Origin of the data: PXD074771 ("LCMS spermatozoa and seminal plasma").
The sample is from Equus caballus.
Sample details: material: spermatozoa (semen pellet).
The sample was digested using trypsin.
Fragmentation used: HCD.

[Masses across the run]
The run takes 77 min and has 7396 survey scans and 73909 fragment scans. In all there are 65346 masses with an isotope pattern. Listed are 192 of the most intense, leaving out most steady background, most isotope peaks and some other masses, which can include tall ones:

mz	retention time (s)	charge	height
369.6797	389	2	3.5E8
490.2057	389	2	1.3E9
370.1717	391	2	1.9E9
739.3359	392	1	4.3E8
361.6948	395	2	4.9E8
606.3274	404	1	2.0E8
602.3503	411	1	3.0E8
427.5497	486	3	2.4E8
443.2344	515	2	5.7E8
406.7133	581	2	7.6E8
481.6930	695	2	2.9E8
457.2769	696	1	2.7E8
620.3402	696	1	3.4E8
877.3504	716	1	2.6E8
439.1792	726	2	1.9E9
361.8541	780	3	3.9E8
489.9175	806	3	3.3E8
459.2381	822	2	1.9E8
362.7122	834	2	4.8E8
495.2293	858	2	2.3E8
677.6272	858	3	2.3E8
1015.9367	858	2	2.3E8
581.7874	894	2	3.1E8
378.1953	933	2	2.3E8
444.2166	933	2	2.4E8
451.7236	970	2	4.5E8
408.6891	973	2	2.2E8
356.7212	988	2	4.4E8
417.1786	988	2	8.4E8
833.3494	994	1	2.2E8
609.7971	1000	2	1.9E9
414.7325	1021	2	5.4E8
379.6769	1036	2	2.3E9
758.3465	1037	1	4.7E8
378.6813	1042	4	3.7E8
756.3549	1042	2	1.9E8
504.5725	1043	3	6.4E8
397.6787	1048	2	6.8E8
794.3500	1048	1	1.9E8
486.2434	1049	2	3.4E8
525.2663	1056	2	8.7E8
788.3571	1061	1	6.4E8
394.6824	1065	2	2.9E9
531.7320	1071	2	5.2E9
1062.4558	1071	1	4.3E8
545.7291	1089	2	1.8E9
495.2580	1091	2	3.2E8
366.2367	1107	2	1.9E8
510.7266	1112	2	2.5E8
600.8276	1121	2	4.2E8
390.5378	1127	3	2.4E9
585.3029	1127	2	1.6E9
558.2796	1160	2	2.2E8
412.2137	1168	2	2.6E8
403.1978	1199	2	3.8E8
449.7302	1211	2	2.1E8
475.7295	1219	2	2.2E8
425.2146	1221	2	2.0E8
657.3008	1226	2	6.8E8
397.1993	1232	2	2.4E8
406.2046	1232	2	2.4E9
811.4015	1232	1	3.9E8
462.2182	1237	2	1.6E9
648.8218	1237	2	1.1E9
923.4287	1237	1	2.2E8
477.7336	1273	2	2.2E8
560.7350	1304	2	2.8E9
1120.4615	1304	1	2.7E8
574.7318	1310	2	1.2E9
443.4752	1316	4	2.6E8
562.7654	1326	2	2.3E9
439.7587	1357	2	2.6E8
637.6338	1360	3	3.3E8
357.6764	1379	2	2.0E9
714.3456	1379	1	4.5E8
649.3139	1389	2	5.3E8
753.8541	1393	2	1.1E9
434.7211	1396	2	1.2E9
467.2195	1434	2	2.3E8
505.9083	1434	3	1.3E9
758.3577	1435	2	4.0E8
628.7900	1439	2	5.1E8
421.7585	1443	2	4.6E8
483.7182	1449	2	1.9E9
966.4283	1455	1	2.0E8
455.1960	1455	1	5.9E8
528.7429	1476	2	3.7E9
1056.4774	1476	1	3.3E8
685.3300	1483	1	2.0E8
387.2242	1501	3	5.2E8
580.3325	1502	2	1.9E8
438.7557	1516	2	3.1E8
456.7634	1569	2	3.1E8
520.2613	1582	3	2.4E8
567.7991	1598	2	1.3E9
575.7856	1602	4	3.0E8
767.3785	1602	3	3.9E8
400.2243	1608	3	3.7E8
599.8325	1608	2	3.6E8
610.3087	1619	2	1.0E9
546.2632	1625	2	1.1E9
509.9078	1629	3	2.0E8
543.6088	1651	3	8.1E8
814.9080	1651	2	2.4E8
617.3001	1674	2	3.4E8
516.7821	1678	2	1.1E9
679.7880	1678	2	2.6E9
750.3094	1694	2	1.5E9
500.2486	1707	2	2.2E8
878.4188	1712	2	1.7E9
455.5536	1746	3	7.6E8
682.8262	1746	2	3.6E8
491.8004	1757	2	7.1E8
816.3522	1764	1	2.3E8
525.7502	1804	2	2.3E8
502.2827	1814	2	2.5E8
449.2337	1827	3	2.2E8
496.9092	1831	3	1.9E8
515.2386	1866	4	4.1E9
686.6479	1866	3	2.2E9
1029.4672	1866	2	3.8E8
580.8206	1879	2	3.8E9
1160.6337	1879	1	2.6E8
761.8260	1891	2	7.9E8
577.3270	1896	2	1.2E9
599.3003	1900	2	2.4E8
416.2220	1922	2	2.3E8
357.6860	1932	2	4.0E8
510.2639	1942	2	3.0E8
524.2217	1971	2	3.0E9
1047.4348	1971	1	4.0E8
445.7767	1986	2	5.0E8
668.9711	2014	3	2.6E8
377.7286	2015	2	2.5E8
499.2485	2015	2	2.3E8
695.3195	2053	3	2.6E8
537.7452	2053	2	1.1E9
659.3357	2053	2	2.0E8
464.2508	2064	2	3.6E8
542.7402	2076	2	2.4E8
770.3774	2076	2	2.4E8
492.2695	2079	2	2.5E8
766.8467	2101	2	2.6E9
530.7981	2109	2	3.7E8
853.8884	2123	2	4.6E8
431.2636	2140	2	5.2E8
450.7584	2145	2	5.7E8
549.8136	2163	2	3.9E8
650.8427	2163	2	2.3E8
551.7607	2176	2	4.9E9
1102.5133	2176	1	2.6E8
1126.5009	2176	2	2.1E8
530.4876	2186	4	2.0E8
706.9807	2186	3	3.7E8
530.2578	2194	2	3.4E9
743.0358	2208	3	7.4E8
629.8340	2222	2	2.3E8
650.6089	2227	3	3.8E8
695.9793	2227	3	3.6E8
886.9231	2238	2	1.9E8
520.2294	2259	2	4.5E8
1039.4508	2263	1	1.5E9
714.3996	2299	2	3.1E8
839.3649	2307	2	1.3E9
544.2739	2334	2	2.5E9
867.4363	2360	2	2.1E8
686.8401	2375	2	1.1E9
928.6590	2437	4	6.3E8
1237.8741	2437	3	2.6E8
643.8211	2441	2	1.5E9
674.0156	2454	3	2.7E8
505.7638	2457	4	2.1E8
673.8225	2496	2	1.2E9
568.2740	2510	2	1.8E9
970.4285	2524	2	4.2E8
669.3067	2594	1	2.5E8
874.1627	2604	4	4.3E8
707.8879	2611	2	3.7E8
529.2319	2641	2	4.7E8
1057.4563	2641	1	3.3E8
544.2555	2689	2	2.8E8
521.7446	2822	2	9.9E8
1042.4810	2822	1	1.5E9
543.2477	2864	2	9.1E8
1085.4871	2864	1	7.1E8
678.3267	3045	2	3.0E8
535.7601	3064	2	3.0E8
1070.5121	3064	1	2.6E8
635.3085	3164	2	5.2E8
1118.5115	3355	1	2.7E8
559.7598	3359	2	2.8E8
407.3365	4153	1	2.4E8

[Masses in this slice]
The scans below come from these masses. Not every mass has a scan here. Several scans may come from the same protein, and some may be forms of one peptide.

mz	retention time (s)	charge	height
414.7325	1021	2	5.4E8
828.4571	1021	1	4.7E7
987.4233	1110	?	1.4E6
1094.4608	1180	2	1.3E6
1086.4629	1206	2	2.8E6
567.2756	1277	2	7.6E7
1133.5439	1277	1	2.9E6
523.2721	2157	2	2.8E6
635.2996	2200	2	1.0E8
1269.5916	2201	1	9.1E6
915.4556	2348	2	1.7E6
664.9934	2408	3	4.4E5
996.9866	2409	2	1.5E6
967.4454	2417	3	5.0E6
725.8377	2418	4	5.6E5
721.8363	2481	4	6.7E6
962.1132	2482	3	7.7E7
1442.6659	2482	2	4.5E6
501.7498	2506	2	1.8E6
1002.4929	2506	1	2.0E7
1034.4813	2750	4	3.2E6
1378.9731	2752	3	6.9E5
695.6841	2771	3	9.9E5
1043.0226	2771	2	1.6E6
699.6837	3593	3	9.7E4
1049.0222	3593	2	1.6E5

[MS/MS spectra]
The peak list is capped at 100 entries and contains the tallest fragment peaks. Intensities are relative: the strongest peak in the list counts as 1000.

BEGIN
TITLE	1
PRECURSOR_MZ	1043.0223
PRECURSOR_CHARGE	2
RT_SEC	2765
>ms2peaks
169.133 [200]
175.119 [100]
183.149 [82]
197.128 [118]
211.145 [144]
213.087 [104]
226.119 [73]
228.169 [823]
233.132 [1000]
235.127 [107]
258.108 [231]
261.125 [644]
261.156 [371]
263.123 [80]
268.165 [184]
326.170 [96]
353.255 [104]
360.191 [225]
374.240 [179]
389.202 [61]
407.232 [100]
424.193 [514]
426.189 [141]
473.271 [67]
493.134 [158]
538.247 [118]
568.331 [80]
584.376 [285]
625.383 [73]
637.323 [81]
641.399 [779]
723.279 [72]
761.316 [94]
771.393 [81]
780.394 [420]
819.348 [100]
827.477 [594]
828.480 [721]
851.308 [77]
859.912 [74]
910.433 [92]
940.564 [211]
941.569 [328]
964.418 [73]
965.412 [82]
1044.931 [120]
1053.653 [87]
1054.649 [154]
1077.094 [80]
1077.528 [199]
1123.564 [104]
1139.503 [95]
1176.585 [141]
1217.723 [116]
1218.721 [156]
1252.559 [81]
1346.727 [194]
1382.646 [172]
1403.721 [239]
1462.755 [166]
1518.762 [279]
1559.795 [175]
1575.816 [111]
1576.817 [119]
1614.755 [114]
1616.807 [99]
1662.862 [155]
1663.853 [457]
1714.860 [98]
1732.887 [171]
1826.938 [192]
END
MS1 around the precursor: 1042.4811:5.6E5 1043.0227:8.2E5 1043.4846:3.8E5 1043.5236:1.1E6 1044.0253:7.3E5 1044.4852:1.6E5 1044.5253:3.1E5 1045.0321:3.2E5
Assignment: M(ox)LYSNDEYLIWGPLINK [high, 99%]
Ions assigned:
mz,ion
261.156,y2 +NK
374.240,y3 +I
584.376,y5 +PL
641.399,y6 +G
827.477,y7 +W
940.564,y8 +I
1053.653,y9 +L
261.125,b2 +M(ox)L
424.193,b3 +Y
197.128,b2-CH4SO
360.191,b3-CH4SO
233.132,a2
268.165,internal-GPL

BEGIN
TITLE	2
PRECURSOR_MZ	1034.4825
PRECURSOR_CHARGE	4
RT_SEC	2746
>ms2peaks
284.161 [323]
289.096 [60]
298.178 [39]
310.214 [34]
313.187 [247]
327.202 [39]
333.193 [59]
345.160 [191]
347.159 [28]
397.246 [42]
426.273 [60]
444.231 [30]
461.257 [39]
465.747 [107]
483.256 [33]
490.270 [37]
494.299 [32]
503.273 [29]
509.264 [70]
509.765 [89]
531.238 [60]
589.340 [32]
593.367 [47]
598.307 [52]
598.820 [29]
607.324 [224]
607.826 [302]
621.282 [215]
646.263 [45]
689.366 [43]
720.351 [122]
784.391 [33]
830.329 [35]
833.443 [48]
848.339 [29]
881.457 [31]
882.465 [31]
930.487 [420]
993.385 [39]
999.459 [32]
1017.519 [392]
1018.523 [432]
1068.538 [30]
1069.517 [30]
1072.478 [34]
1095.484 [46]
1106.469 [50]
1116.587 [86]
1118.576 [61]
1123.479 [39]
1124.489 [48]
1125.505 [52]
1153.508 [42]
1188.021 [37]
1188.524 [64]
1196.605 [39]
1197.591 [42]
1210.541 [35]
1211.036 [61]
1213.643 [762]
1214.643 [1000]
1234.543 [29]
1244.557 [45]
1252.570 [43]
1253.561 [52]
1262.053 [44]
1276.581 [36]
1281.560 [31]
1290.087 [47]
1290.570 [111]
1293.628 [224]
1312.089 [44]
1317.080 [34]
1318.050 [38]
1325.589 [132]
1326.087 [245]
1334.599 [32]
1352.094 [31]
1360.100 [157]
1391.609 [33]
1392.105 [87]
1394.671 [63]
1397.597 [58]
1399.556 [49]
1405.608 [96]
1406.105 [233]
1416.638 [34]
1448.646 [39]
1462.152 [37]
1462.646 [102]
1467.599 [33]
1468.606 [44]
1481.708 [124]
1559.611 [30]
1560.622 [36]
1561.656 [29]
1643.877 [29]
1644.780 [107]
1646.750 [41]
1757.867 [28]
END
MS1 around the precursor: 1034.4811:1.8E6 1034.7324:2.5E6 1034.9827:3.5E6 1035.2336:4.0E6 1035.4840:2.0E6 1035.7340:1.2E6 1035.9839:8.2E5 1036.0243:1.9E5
Assignment: AC(cam)LWDNSYLKPMEYSHFYNTGAC(cam)IPVSPLVC(cam)QWK [fairly high, 90%]
Ions assigned:
mz,ion
333.193,y2 +WK
621.282,y4 +C(cam)Q
720.351,y5 +V
833.443,y6 +L
930.487,y7 +P
465.747,y7++
1017.519,y8 +S
509.264,y8++
1116.587,y9 +V
1213.643,y10 +P
607.324,y10++
1644.780,y27++
345.160,b3 +AC(cam)L
531.238,b4 +W
646.263,b5 +D
1123.479,b9
1153.508,b18++
1196.605,y10-NH3
993.385,b8-NH3
1106.469,b9-NH3
1462.646,b12-NH3
284.161,internal-PVS
289.096,internal-GAC(cam)
298.178,internal-SPL
310.214,internal-IPV
397.246,internal-IPVS
494.299,internal-PVSPL
593.367,internal-PVSPLV
509.765,y8++ 13C
607.826,y10++ 13C
1018.523,y8 13C
1124.489,b9 13C
1214.643,y10 13C

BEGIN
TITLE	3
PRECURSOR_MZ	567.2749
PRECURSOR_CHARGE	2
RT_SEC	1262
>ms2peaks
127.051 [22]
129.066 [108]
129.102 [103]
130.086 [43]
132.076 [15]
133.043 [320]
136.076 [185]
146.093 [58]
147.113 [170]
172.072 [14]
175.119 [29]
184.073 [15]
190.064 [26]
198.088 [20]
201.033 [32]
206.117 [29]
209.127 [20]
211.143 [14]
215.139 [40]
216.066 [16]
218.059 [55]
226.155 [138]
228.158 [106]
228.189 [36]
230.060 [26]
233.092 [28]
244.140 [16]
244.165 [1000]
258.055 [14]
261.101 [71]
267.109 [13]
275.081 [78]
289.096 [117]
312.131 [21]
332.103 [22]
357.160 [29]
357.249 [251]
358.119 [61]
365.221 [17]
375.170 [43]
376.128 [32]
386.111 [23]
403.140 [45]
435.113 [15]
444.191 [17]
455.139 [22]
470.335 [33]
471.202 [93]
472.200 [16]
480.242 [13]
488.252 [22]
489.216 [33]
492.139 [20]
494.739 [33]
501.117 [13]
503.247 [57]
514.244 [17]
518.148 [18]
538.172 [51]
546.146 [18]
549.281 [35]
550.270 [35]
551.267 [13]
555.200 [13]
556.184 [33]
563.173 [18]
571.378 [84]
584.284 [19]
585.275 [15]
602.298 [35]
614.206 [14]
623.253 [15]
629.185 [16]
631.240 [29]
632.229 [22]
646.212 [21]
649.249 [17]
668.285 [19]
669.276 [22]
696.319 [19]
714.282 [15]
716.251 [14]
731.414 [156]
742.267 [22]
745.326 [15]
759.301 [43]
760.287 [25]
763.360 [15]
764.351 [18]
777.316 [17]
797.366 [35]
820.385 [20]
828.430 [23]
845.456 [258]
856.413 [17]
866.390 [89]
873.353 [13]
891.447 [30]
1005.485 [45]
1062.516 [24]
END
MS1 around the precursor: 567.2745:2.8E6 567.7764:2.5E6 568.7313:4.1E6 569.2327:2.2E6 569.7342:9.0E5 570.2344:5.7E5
Assignment: AGC(cam)NC(cam)TILPK [high, 99%]
Ions assigned:
mz,ion
147.113,y1 +K
244.165,y2 +P
357.249,y3 +L
470.335,y4 +I
571.378,y5 +T
731.414,y6 +C(cam)
845.456,y7 +N
1005.485,y8 +C(cam)
503.247,y8++
1062.516,y9 +G
129.066,b2 +AG
289.096,b3 +C(cam)
403.140,b4 +N
563.173,b5 +C(cam)
129.102,y1-H2O
130.086,y1-NH3
226.155,y2-H2O
828.430,y7-NH3
494.739,y8-NH3++
386.111,b4-NH3
546.146,b5-NH3
646.212,b6-H2O
759.301,b7-H2O
760.287,b7-NH3
873.353,b8-NH3
261.101,a3
190.064,internal-GC(cam)-CO
211.143,internal-LP
215.139,internal-TI
218.059,internal-GC(cam)
275.081,internal-C(cam)N
332.103,internal-GC(cam)N
357.160,internal-C(cam)TI-H2O
358.119,internal-NC(cam)T-H2O
375.170,internal-C(cam)TI
376.128,internal-NC(cam)T
435.113,internal-C(cam)NC(cam)
488.252,internal-C(cam)TIL
489.216,internal-NC(cam)TI
133.043,imm(C(cam))

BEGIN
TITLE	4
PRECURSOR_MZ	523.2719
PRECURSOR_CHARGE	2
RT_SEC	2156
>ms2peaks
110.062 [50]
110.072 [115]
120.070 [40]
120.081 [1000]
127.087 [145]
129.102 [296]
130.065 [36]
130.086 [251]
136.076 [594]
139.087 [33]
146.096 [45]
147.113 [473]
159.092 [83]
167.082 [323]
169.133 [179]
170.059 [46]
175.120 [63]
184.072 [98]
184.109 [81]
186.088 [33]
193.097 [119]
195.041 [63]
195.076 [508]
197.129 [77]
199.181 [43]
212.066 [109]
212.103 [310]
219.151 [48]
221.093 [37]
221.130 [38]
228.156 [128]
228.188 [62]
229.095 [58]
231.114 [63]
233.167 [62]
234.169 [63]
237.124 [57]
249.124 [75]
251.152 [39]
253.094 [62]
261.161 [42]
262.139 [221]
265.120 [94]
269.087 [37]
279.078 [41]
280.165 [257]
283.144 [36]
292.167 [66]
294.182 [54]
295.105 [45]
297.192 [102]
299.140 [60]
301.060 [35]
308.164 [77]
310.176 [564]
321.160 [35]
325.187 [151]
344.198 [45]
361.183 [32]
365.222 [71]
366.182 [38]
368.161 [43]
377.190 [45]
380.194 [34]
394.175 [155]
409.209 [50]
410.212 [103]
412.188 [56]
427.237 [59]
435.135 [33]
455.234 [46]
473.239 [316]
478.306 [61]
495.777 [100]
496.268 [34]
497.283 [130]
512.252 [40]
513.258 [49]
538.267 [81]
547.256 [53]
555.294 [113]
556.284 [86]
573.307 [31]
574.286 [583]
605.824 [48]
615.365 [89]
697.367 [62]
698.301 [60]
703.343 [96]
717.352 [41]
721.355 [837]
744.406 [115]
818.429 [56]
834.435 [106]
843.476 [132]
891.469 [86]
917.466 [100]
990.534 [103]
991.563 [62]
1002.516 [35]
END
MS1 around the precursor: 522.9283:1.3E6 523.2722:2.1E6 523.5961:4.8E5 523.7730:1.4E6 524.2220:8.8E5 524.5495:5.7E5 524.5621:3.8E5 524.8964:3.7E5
Assignment: (+26)-QGLFTYYK [fairly high, 90%]
Ions assigned:
mz,ion
147.113,y1 +K
310.176,y2 +Y
473.239,y3 +Y
574.286,y4 +T
721.355,y5 +F
361.183,y5++
834.435,y6 +L
891.469,y7 +G
212.103,b2 +(+26)-QG
325.187,b3 +L
573.307,b5 +FT
129.102,y1-H2O
130.086,y1-NH3
292.167,y2-H2O
703.343,y5-H2O
409.209,y6-NH3++
195.076,b2-NH3
308.164,b3-NH3
555.294,b5-H2O
127.087,a1
184.109,a2
297.192,a3
221.130,internal-FT-CO
231.114,internal-FT-H2O
233.167,internal-LF-CO
237.124,internal-TY-CO
249.124,internal-FT
261.161,internal-LF
265.120,internal-TY
394.175,internal-FTY-H2O
412.188,internal-FTY
120.081,imm(F)
136.076,imm(Y)

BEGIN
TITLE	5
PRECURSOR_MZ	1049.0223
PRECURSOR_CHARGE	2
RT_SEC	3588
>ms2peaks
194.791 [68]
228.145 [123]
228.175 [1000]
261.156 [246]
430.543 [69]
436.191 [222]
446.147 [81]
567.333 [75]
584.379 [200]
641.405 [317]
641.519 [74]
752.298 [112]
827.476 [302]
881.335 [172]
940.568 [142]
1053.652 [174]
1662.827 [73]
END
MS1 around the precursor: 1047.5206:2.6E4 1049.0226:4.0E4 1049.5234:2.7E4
Against scan 1, this peptide measures about 12.00 Da heavier. The peaks in common include scan 1's y2, y5, y6, y7, y8 and y9. Shifted by that mass: scan 1's b3 to 436.191.
Assignment: (fo)-MLYSNDEYLIWGPLINK [fairly high, 90%]
Ions assigned:
mz,ion
261.156,y2 +NK
584.379,y5 +PLI
641.405,y6 +G
827.476,y7 +W
940.568,y8 +I
1053.652,y9 +L
436.191,b3 +(fo)-MLY
752.298,b6 +SND
881.335,b7 +E

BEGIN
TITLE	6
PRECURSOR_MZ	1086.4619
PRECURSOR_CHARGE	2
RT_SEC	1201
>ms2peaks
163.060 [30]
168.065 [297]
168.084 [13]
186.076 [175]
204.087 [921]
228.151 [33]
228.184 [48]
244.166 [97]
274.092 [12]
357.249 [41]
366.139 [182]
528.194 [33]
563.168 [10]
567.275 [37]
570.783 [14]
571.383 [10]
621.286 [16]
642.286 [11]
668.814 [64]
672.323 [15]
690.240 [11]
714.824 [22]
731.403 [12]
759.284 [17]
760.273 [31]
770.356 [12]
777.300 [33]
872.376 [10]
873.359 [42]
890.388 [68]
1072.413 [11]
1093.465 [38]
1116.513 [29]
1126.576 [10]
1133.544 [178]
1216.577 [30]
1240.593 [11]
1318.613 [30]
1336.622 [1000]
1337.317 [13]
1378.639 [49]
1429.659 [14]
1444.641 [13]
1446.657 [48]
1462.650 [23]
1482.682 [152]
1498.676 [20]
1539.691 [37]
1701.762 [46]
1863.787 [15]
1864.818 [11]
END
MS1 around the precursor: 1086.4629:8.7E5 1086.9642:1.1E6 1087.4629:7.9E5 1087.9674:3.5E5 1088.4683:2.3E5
Assignment: AGC(cam)N(HexNAc2Hex3Fuc1)C(cam)TILPK [fairly high, 90%]
Ions assigned:
mz,ion
244.166,y2 +PK
357.249,y3 +L
571.383,y5 +TI
731.403,y6 +C(cam)
563.168,b5
777.300,b7 +TI
890.388,b8 +L
759.284,b7-H2O
760.273,b7-NH3
872.376,b8-H2O
873.359,b8-NH3
168.065,oxonium HexNAc-2H2O
186.076,oxonium HexNAc-H2O
204.087,oxonium HexNAc
366.139,oxonium HexHexNAc
528.194,oxonium Hex2HexNAc
567.275,Y0++
668.814,Y1++
770.356,Y2++
1133.544,Y0
1336.622,Y1
1482.682,Y1+Fuc
1539.691,Y2
1701.762,Y3
1863.787,Y4

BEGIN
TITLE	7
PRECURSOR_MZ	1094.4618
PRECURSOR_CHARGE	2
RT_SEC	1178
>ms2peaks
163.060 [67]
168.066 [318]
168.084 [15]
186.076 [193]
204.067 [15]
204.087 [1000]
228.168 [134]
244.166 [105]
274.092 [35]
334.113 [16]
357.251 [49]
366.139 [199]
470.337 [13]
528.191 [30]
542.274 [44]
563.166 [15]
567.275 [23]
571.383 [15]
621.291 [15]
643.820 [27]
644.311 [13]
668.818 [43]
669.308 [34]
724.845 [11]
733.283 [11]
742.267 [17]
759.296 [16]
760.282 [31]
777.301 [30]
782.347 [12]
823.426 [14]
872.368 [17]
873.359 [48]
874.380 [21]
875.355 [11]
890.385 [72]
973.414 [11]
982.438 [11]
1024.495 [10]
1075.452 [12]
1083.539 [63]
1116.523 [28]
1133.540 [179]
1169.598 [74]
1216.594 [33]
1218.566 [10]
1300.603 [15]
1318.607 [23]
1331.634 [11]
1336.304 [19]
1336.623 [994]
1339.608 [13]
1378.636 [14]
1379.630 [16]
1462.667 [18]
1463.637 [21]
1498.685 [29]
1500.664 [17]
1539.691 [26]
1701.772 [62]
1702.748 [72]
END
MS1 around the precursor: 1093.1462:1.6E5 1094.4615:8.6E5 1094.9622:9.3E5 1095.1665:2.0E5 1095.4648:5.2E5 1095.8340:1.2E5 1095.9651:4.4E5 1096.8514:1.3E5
Assignment: AGC(cam)N(HexNAc2Hex4)C(cam)TILPK [fairly high, 90%]
Ions assigned:
mz,ion
244.166,y2 +PK
357.251,y3 +L
470.337,y4 +I
571.383,y5 +T
563.166,b5
777.301,b7 +TI
890.385,b8 +L
759.296,b7-H2O
760.282,b7-NH3
872.368,b8-H2O
873.359,b8-NH3
168.066,oxonium HexNAc-2H2O
186.076,oxonium HexNAc-H2O
204.087,oxonium HexNAc
366.139,oxonium HexHexNAc
528.191,oxonium Hex2HexNAc
567.275,Y0++
668.818,Y1++
1133.540,Y0
1336.623,Y1
1539.691,Y2
1701.772,Y3

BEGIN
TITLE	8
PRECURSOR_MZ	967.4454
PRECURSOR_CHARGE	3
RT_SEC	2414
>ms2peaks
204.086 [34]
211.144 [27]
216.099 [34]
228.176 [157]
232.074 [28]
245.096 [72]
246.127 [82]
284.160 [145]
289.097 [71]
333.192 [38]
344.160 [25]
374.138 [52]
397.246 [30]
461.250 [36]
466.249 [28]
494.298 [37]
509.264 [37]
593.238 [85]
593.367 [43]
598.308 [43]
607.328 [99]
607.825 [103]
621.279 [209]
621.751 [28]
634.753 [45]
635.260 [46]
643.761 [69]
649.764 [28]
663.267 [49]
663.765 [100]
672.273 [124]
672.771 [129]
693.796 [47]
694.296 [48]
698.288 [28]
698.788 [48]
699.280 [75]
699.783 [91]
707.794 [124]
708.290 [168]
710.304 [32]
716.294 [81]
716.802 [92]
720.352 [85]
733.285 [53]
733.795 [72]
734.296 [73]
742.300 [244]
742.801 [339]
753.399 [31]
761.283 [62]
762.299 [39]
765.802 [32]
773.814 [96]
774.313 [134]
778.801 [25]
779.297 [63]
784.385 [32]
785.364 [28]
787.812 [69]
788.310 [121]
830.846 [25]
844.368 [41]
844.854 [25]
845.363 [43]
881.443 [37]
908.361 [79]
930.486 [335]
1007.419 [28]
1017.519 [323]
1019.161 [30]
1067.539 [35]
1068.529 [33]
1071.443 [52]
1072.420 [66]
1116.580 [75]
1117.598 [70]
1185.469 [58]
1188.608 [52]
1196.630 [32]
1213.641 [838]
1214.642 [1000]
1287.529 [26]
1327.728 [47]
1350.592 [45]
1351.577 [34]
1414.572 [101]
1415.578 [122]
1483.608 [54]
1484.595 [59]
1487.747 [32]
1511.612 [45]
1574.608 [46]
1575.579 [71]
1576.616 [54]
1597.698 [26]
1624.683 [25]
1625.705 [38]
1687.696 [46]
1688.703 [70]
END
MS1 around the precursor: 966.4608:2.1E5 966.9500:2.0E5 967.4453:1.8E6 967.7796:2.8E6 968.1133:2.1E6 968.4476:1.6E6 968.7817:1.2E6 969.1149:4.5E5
Relative to scan 2, the neutral mass is about 1234.59 Da lighter. Shared peaks include that scan's y4, y5, y7, y8, y8++, y9, y10 and y10++.
Assignment: PM(ox)EYSHFYNTGAC(cam)IPVSPLVC(cam)QWK [fairly high, 95%]
Ions assigned:
mz,ion
333.192,y2 +WK
461.250,y3 +Q
621.279,y4 +C(cam)
720.352,y5 +V
930.486,y7 +PL
1017.519,y8 +S
509.264,y8++
1116.580,y9 +V
1213.641,y10 +P
607.328,y10++
245.096,b2 +PM(ox)
374.138,b3 +E
761.283,b6 +YSH
908.361,b7 +F
1185.469,b9 +YN
593.238,b9++
643.761,b10++ +T
672.273,b11++ +G
1414.572,b12 +A
707.794,b12++
1574.608,b13 +C(cam)
787.812,b13++
1687.696,b14 +I
1196.630,y10-NH3
844.368,b7-CH4SO
634.753,b10-H2O++
663.267,b11-H2O++
663.765,b11-NH3++
698.788,b12-H2O++
699.280,b12-NH3++
778.801,b13-H2O++
779.297,b13-NH3++
211.144,internal-IP
216.099,internal-NT
232.074,internal-AC(cam)
284.160,internal-PVS
289.097,internal-C(cam)Q
344.160,internal-NTGA
397.246,internal-IPVS
494.298,internal-PVSPL
593.367,internal-PVSPLV
784.385,internal-PLVC(cam)QW
607.825,y10++ 13C
635.260,b10-H2O++ 13C
672.771,b11++ 13C
699.783,b12-NH3++ 13C
708.290,b12++ 13C
788.310,b13++ 13C
1214.642,y10 13C
1415.578,b12 13C
1688.703,b14 13C

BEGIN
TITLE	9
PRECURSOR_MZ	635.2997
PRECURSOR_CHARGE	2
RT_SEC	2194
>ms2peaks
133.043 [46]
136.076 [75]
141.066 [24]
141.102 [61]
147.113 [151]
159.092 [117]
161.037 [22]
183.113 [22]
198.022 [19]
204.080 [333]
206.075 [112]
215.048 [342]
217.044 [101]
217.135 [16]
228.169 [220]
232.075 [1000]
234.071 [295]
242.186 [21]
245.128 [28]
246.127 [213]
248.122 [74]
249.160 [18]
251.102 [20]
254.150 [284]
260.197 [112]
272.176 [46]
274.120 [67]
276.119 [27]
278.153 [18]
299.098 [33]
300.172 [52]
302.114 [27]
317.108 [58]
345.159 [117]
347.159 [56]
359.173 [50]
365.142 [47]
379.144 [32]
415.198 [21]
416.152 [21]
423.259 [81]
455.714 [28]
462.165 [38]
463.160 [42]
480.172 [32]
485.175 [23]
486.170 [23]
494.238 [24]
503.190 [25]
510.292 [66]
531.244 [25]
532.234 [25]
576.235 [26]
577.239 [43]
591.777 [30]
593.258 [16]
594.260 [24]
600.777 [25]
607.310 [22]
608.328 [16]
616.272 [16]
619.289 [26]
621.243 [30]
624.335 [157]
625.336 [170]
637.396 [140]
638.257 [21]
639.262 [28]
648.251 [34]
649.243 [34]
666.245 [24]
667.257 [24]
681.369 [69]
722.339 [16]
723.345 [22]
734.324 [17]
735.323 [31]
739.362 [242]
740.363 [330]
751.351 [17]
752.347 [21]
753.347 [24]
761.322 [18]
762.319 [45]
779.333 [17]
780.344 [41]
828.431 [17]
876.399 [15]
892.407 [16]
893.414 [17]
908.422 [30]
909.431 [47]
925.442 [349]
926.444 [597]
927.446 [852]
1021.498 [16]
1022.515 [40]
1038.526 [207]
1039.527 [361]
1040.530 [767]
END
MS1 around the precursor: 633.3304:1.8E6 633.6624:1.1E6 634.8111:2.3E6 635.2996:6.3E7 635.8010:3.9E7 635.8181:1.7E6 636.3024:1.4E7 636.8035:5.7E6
Assignment: AC(cam)LWDNSYLK [high, 99%]
Ions assigned:
mz,ion
147.113,y1 +K
260.197,y2 +L
423.259,y3 +Y
510.292,y4 +S
624.335,y5 +N
739.362,y6 +D
925.442,y7 +W
1038.526,y8 +L
232.075,b2 +AC(cam)
345.159,b3 +L
242.186,y2-H2O
607.310,y5-NH3
722.339,y6-NH3
908.422,y7-NH3
1021.498,y8-NH3
204.080,a2
299.098,internal-DNS-H2O
317.108,internal-DNS
415.198,internal-LWD
480.172,internal-DNSY
503.190,internal-WDNS
133.043,imm(C(cam))
136.076,imm(Y)
159.092,imm(W)

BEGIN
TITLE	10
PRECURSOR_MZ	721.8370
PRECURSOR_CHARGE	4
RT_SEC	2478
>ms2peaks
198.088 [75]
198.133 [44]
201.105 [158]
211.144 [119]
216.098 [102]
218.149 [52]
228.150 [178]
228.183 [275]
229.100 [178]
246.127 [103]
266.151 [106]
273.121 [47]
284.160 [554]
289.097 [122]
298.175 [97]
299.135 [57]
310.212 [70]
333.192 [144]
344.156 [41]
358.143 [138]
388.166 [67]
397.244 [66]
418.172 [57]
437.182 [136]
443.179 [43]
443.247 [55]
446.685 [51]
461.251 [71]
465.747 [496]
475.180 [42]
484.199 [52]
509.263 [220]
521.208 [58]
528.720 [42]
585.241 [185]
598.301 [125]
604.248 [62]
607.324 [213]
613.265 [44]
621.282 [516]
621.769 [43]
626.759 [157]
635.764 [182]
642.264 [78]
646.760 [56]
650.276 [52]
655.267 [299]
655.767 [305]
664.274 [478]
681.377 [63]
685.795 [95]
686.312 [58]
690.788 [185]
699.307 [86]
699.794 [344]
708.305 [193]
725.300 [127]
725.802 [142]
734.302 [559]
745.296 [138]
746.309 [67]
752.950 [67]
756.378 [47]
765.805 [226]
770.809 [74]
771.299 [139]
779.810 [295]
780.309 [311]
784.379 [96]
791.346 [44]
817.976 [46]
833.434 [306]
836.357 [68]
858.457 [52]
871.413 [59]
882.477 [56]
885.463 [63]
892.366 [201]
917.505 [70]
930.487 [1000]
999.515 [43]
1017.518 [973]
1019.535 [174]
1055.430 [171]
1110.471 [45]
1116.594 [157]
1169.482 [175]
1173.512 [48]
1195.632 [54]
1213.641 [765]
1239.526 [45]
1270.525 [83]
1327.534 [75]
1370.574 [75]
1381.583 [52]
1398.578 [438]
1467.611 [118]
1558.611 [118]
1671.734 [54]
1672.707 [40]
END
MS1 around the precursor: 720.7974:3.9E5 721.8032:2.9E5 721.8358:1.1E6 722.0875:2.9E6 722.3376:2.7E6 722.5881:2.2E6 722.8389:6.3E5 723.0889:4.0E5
Relative to scan 8, the neutral mass is about 16.00 Da lighter. Recurring here: that scan's y3, y4, y7, y8, y8++, y9, y10 and y10++. Moved by the same mass: that scan's b2 to 229.100, b3 to 358.143, b6 to 745.296, b7 to 892.366, b9 to 1169.482.
Assignment: PMEYSHFYNTGAC(cam)IPVSPLVC(cam)QWK [high, 99%]
Ions assigned:
mz,ion
333.192,y2 +WK
461.251,y3 +Q
621.282,y4 +C(cam)
833.434,y6 +LV
930.487,y7 +P
465.747,y7++
1017.518,y8 +S
509.263,y8++
1116.594,y9 +V
1213.641,y10 +P
607.324,y10++
229.100,b2 +PM
358.143,b3 +E
521.208,b4 +Y
745.296,b6 +SH
892.366,b7 +F
446.685,b7++
1055.430,b8 +Y
1169.482,b9 +N
585.241,b9++
1270.525,b10 +T
635.764,b10++
1327.534,b11 +G
664.274,b11++
1398.578,b12 +A
699.794,b12++
1558.611,b13 +C(cam)
779.810,b13++
836.357,b14++ +I
999.515,y8-H2O
1195.632,y10-H2O
626.759,b10-H2O++
655.267,b11-H2O++
655.767,b11-NH3++
690.788,b12-H2O++
770.809,b13-H2O++
771.299,b13-NH3++
201.105,a2
198.088,internal-NT-H2O
211.144,internal-IP
216.098,internal-NT
266.151,internal-PVS-H2O
273.121,internal-NTG
284.160,internal-PVS
289.097,internal-C(cam)Q
298.175,internal-SPL
310.212,internal-IPV
344.156,internal-NTGA
388.166,internal-VC(cam)Q
397.244,internal-IPVS
475.180,internal-C(cam)QW
598.301,internal-PLVC(cam)Q
784.379,internal-PLVC(cam)QW
780.309,b13++ 13C

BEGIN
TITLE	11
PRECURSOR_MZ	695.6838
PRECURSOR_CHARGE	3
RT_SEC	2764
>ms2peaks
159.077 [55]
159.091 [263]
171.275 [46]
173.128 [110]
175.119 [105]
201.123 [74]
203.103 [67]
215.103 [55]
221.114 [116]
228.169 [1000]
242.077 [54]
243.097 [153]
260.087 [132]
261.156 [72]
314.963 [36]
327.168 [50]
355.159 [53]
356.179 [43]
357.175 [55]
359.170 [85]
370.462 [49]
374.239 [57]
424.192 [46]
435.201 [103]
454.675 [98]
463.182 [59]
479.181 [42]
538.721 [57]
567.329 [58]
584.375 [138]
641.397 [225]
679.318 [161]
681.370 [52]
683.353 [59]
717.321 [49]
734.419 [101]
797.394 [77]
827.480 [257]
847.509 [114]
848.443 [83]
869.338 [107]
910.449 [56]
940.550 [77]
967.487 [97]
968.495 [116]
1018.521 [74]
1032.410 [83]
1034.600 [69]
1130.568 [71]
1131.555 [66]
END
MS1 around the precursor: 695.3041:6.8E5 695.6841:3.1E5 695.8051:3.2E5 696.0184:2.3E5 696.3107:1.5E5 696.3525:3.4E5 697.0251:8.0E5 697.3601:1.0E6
The same neutral mass as scan 1, in a different charge state and at about the same time. Shared peaks include scan 1's b3, y2, y3, y5, y6, y7 and y8.
Assignment: M(ox)LYSNDEYLIWGPLINK [high, 99%]
Ions assigned:
mz,ion
261.156,y2 +NK
374.239,y3 +I
584.375,y5 +PL
641.397,y6 +G
827.480,y7 +W
940.550,y8 +I
424.192,b3 +M(ox)LY
869.338,b7
1032.410,b8 +Y
159.091,imm(W)

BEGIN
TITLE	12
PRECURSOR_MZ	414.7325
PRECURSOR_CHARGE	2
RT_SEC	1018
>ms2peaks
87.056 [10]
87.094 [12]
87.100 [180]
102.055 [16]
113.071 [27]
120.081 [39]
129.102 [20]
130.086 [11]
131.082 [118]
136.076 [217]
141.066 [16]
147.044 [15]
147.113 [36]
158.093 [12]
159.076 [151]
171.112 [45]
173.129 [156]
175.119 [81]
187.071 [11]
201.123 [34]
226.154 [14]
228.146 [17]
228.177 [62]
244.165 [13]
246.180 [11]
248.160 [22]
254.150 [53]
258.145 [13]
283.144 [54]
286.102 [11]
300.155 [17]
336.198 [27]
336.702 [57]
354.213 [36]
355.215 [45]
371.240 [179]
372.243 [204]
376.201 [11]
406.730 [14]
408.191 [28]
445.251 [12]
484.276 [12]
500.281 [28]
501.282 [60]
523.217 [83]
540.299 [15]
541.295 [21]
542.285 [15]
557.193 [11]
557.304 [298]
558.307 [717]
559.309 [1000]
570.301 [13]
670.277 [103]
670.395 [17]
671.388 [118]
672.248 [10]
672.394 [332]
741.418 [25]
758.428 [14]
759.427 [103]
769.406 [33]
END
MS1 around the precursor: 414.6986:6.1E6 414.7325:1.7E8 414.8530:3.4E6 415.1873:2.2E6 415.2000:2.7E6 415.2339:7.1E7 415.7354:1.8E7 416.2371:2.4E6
Assignment: ASIGEPVR [high, 99%]
Ions assigned:
mz,ion
175.119,y1 +R
371.240,y3 +PV
500.281,y4 +E
557.304,y5 +G
159.076,b2 +AS
158.093,y1-NH3
354.213,y3-NH3
141.066,b2-H2O
254.150,b3-H2O
131.082,a2
244.165,a3
102.055,imm(E)

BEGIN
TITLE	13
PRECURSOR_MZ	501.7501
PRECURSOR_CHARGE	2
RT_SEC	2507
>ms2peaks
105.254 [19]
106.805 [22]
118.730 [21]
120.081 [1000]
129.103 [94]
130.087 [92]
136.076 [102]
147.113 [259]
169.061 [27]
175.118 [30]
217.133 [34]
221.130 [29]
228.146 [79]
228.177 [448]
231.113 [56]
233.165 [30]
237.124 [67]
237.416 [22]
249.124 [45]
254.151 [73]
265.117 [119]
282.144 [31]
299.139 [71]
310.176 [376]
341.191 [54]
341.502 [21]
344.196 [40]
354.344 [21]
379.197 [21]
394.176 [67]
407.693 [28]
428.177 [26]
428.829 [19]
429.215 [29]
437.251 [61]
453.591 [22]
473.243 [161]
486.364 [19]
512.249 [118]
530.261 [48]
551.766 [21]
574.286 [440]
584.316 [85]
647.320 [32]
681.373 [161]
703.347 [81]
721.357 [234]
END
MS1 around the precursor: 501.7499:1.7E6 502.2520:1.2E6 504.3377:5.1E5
Compared with scan 4, the neutral mass is about 43.04 Da lighter. The peaks in common include scan 4's y1, y2, y3, y4 and y5. Shifted by that mass: that scan's b2 to 169.061, b3 to 282.144, b5 to 530.261.
Assignment: (pyro)-QGLFTYYK [high, 99%]
Ions assigned:
mz,ion
147.113,y1 +K
310.176,y2 +Y
473.243,y3 +Y
574.286,y4 +T
721.357,y5 +F
169.061,b2 +(pyro)-QG
282.144,b3 +L
429.215,b4 +F
530.261,b5 +T
129.103,y1-H2O
130.087,y1-NH3
703.347,y5-H2O
265.117,b3-NH3
512.249,b5-H2O
254.151,a3
221.130,internal-FT-CO
231.113,internal-FT-H2O
249.124,internal-FT
120.081,imm(F)
136.076,imm(Y)

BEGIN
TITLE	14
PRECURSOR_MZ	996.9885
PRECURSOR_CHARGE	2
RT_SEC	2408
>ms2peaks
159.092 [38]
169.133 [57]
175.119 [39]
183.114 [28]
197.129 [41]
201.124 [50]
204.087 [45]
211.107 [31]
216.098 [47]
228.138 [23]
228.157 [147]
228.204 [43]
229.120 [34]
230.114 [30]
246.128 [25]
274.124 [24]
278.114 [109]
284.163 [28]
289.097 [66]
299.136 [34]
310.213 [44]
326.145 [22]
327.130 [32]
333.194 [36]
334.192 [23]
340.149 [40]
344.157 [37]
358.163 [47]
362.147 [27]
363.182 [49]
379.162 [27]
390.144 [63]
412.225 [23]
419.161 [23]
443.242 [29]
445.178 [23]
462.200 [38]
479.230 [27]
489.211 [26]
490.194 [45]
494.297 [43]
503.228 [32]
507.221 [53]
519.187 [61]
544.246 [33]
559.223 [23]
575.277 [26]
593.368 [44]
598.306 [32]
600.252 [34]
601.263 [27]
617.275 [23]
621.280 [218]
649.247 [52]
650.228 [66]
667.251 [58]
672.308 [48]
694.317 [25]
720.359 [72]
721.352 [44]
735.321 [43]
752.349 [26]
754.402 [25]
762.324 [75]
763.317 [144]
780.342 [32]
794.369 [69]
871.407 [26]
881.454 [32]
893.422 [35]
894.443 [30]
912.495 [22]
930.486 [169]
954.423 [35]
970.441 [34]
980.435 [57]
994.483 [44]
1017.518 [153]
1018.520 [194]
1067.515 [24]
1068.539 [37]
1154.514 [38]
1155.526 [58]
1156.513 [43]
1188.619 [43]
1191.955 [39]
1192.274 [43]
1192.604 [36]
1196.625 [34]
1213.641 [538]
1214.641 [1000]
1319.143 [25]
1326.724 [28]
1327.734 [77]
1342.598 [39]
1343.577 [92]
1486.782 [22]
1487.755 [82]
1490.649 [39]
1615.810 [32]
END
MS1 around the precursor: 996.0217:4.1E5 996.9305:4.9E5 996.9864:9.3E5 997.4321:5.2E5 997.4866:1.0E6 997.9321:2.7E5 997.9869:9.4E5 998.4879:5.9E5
Compared with scan 10, the neutral mass is about 891.36 Da lighter. The peaks in common include that scan's y2, y4, y7, y8 and y10. Shifted by that mass: scan 10's b10 to 379.162 (b3 here), b12 to 507.221 (b5 here), b13 to 667.251 (b6 here).
Assignment: YNTGAC(cam)IPVSPLVC(cam)QWK [high, 99%]
Ions assigned:
mz,ion
333.194,y2 +WK
621.280,y4 +C(cam)Q
720.359,y5 +V
930.486,y7 +PL
1017.518,y8 +S
1213.641,y10 +PV
1326.724,y11 +I
278.114,b2 +YN
379.162,b3 +T
507.221,b5 +GA
667.251,b6 +C(cam)
780.342,b7 +I
443.242,y3-H2O
1196.625,y10-NH3
419.161,b4-NH3
489.211,b5-H2O
490.194,b5-NH3
649.247,b6-H2O
650.228,b6-NH3
762.324,b7-H2O
763.317,b7-NH3
230.114,internal-TGA
284.163,internal-PVS
289.097,internal-GAC(cam)
310.213,internal-IPV
344.157,internal-NTGA
390.144,internal-TGAC(cam)
494.297,internal-PVSPL
593.368,internal-PVSPLV
598.306,internal-PLVC(cam)Q
159.092,imm(W)
1018.520,y8 13C

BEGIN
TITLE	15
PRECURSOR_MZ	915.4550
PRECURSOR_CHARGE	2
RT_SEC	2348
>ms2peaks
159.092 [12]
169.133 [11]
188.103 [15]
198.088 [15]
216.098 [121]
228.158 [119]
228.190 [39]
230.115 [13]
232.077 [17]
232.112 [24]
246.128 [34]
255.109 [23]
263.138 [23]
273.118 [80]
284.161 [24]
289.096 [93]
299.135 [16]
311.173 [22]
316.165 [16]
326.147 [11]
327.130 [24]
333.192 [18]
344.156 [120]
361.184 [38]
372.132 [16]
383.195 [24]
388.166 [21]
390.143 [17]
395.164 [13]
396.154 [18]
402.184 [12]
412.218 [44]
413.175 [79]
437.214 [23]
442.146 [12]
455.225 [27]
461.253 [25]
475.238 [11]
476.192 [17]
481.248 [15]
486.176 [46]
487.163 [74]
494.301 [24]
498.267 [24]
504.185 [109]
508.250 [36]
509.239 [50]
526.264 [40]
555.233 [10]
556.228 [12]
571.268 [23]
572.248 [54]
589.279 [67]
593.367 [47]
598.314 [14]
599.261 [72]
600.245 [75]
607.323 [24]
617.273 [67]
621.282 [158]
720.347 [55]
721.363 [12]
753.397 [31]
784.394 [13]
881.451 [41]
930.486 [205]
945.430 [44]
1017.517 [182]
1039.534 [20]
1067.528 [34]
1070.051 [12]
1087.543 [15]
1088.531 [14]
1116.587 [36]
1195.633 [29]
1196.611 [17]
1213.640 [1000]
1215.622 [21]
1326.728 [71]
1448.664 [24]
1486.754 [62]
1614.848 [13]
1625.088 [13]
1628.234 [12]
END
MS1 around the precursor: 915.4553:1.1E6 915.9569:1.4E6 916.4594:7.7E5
Against scan 14, the neutral mass is about 163.07 Da lighter. Recurring here: scan 14's y2, y4, y5, y7, y8, y10 and y11. Shifted by that mass: scan 14's b3 to 216.098 (b2 here), b5 to 344.156 (b4 here), b6 to 504.185 (b5 here), b7 to 617.273 (b6 here).
Assignment: NTGAC(cam)IPVSPLVC(cam)QWK [high, 99%]
Ions assigned:
mz,ion
333.192,y2 +WK
461.253,y3 +Q
621.282,y4 +C(cam)
720.347,y5 +V
930.486,y7 +PL
1017.517,y8 +S
1116.587,y9 +V
1213.640,y10 +P
607.323,y10++
1326.728,y11 +I
1486.754,y12 +C(cam)
216.098,b2 +NT
273.118,b3 +G
344.156,b4 +A
504.185,b5 +C(cam)
617.273,b6 +I
316.165,y2-NH3
1195.633,y10-H2O
1196.611,y10-NH3
598.314,y10-H2O++
198.088,b2-H2O
255.109,b3-H2O
326.147,b4-H2O
327.130,b4-NH3
486.176,b5-H2O
487.163,b5-NH3
599.261,b6-H2O
600.245,b6-NH3
188.103,a2
476.192,a5
589.279,a6
230.115,internal-TGA
232.077,internal-AC(cam)
284.161,internal-PVS
289.096,internal-C(cam)Q
388.166,internal-VC(cam)Q
390.143,internal-TGAC(cam)
593.367,internal-PVSPLV
159.092,imm(W)

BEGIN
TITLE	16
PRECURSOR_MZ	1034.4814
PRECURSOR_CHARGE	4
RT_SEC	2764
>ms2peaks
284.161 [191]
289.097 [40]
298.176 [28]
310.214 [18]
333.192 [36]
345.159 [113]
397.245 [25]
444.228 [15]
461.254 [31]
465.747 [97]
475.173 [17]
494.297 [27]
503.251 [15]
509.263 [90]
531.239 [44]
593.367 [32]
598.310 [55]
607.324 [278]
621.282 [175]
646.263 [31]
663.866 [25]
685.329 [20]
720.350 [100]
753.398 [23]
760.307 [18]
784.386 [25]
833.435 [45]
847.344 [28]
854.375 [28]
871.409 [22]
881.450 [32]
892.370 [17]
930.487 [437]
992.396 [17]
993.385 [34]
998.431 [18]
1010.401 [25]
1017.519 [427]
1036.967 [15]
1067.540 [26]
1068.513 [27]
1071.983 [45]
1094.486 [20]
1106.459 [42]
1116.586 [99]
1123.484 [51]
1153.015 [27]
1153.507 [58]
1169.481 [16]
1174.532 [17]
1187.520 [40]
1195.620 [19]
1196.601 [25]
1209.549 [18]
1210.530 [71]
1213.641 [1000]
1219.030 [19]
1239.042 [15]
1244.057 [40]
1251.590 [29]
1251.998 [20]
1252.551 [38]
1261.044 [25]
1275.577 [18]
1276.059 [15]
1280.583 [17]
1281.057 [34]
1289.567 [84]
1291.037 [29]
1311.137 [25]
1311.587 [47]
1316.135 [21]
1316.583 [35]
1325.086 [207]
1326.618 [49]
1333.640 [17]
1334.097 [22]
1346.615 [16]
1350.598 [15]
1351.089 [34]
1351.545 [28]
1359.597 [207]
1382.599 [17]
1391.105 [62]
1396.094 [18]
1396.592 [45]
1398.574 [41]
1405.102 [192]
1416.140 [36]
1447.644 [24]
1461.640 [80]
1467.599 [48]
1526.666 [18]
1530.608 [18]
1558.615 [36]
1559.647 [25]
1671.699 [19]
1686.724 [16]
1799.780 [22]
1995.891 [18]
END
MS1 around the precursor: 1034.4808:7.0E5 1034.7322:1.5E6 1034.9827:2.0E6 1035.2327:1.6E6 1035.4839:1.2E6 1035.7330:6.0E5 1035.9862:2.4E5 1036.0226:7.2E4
Same precursor as scan 2 and at about the same time. The peaks in common include that scan's y6, y7, y7++, y8, y8++, y9, y10 and y10++.
Assignment: AC(cam)LWDNSYLKPMEYSHFYNTGAC(cam)IPVSPLVC(cam)QWK [high, 99%]
Ions assigned:
mz,ion
333.192,y2 +WK
461.254,y3 +Q
621.282,y4 +C(cam)
720.350,y5 +V
833.435,y6 +L
930.487,y7 +P
465.747,y7++
1017.519,y8 +S
509.263,y8++
1116.586,y9 +V
1213.641,y10 +P
607.324,y10++
663.866,y11++ +I
345.159,b3 +AC(cam)L
531.239,b4 +W
646.263,b5 +D
760.307,b6 +N
847.344,b7 +S
1010.401,b8 +Y
1123.484,b9 +L
1251.590,b10 +K
1995.891,b16
998.431,b16++
1071.983,b17++ +F
1153.507,b18++ +Y
1210.530,b19++ +N
1261.044,b20++ +T
1289.567,b21++ +G
1325.086,b22++ +A
1405.102,b23++ +C(cam)
1461.640,b24++ +I
444.228,y3-NH3
1195.620,y10-H2O
992.396,b8-H2O
993.385,b8-NH3
1106.459,b9-NH3
1281.057,b21-NH3++
1396.094,b23-H2O++
1396.592,b23-NH3++
284.161,internal-PVS
289.097,internal-C(cam)Q
298.176,internal-SPL
310.214,internal-IPV
397.245,internal-IPVS
475.173,internal-C(cam)QW
494.297,internal-PVSPL
593.367,internal-PVSPLV
784.386,internal-PLVC(cam)QW

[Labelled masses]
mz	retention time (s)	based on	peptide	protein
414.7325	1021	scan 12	ASIGEPVR	Metalloproteinase inhibitor 2 (A0A3Q2H3B8)
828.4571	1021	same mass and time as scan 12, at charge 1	ASIGEPVR	Metalloproteinase inhibitor 2 (A0A3Q2H3B8)
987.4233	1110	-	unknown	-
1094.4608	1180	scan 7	AGC(cam)N(HexNAc2Hex4)C(cam)TILPK	Metalloproteinase inhibitor 2 (A0A3Q2H3B8)
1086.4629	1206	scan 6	AGC(cam)N(HexNAc2Hex3Fuc1)C(cam)TILPK	Metalloproteinase inhibitor 2 (A0A3Q2H3B8)
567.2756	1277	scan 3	AGC(cam)NC(cam)TILPK	Metalloproteinase inhibitor 2 (A0A3Q2H3B8)
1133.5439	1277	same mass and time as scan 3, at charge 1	AGC(cam)NC(cam)TILPK	Metalloproteinase inhibitor 2 (A0A3Q2H3B8)
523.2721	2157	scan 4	(+26)-QGLFTYYK	Metalloproteinase inhibitor 2 (A0A3Q2H3B8)
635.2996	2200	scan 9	AC(cam)LWDNSYLK	Metalloproteinase inhibitor 2 (A0A3Q2H3B8)
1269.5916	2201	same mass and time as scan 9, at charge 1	AC(cam)LWDNSYLK	Metalloproteinase inhibitor 2 (A0A3Q2H3B8)
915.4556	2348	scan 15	NTGAC(cam)IPVSPLVC(cam)QWK	Metalloproteinase inhibitor 2 (A0A3Q2H3B8)
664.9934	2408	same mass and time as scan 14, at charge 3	YNTGAC(cam)IPVSPLVC(cam)QWK	Metalloproteinase inhibitor 2 (A0A3Q2H3B8)
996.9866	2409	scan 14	YNTGAC(cam)IPVSPLVC(cam)QWK	Metalloproteinase inhibitor 2 (A0A3Q2H3B8)
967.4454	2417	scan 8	PM(ox)EYSHFYNTGAC(cam)IPVSPLVC(cam)QWK	Metalloproteinase inhibitor 2 (A0A3Q2H3B8)
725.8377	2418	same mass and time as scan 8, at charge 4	PM(ox)EYSHFYNTGAC(cam)IPVSPLVC(cam)QWK	Metalloproteinase inhibitor 2 (A0A3Q2H3B8)
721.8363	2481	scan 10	PMEYSHFYNTGAC(cam)IPVSPLVC(cam)QWK	Metalloproteinase inhibitor 2 (A0A3Q2H3B8)
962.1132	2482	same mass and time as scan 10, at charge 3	PMEYSHFYNTGAC(cam)IPVSPLVC(cam)QWK	Metalloproteinase inhibitor 2 (A0A3Q2H3B8)
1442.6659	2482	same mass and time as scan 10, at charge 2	PMEYSHFYNTGAC(cam)IPVSPLVC(cam)QWK	Metalloproteinase inhibitor 2 (A0A3Q2H3B8)
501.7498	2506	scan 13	(pyro)-QGLFTYYK	Metalloproteinase inhibitor 2 (A0A3Q2H3B8)
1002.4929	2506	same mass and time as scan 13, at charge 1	(pyro)-QGLFTYYK	Metalloproteinase inhibitor 2 (A0A3Q2H3B8)
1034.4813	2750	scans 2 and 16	AC(cam)LWDNSYLKPMEYSHFYNTGAC(cam)IPVSPLVC(cam)QWK	Metalloproteinase inhibitor 2 (A0A3Q2H3B8)
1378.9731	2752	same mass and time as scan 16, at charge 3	AC(cam)LWDNSYLKPMEYSHFYNTGAC(cam)IPVSPLVC(cam)QWK	Metalloproteinase inhibitor 2 (A0A3Q2H3B8)
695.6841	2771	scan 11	M(ox)LYSNDEYLIWGPLINK	Metalloproteinase inhibitor 2 (A0A3Q2H3B8)
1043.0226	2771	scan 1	M(ox)LYSNDEYLIWGPLINK	Metalloproteinase inhibitor 2 (A0A3Q2H3B8)
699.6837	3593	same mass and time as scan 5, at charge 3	(fo)-MLYSNDEYLIWGPLINK	Metalloproteinase inhibitor 2 (A0A3Q2H3B8)
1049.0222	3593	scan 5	(fo)-MLYSNDEYLIWGPLINK	Metalloproteinase inhibitor 2 (A0A3Q2H3B8)

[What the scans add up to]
- Scans 1, 2, 3, 4, 5, 6, 7, 8, 9, 10, 11, 12, 13, 14, 15 and 16: 9 peptides of Metalloproteinase inhibitor 2 (A0A3Q2H3B8). These scans cover residues 91-107, 129-146 and 150-191 of its 197 residues.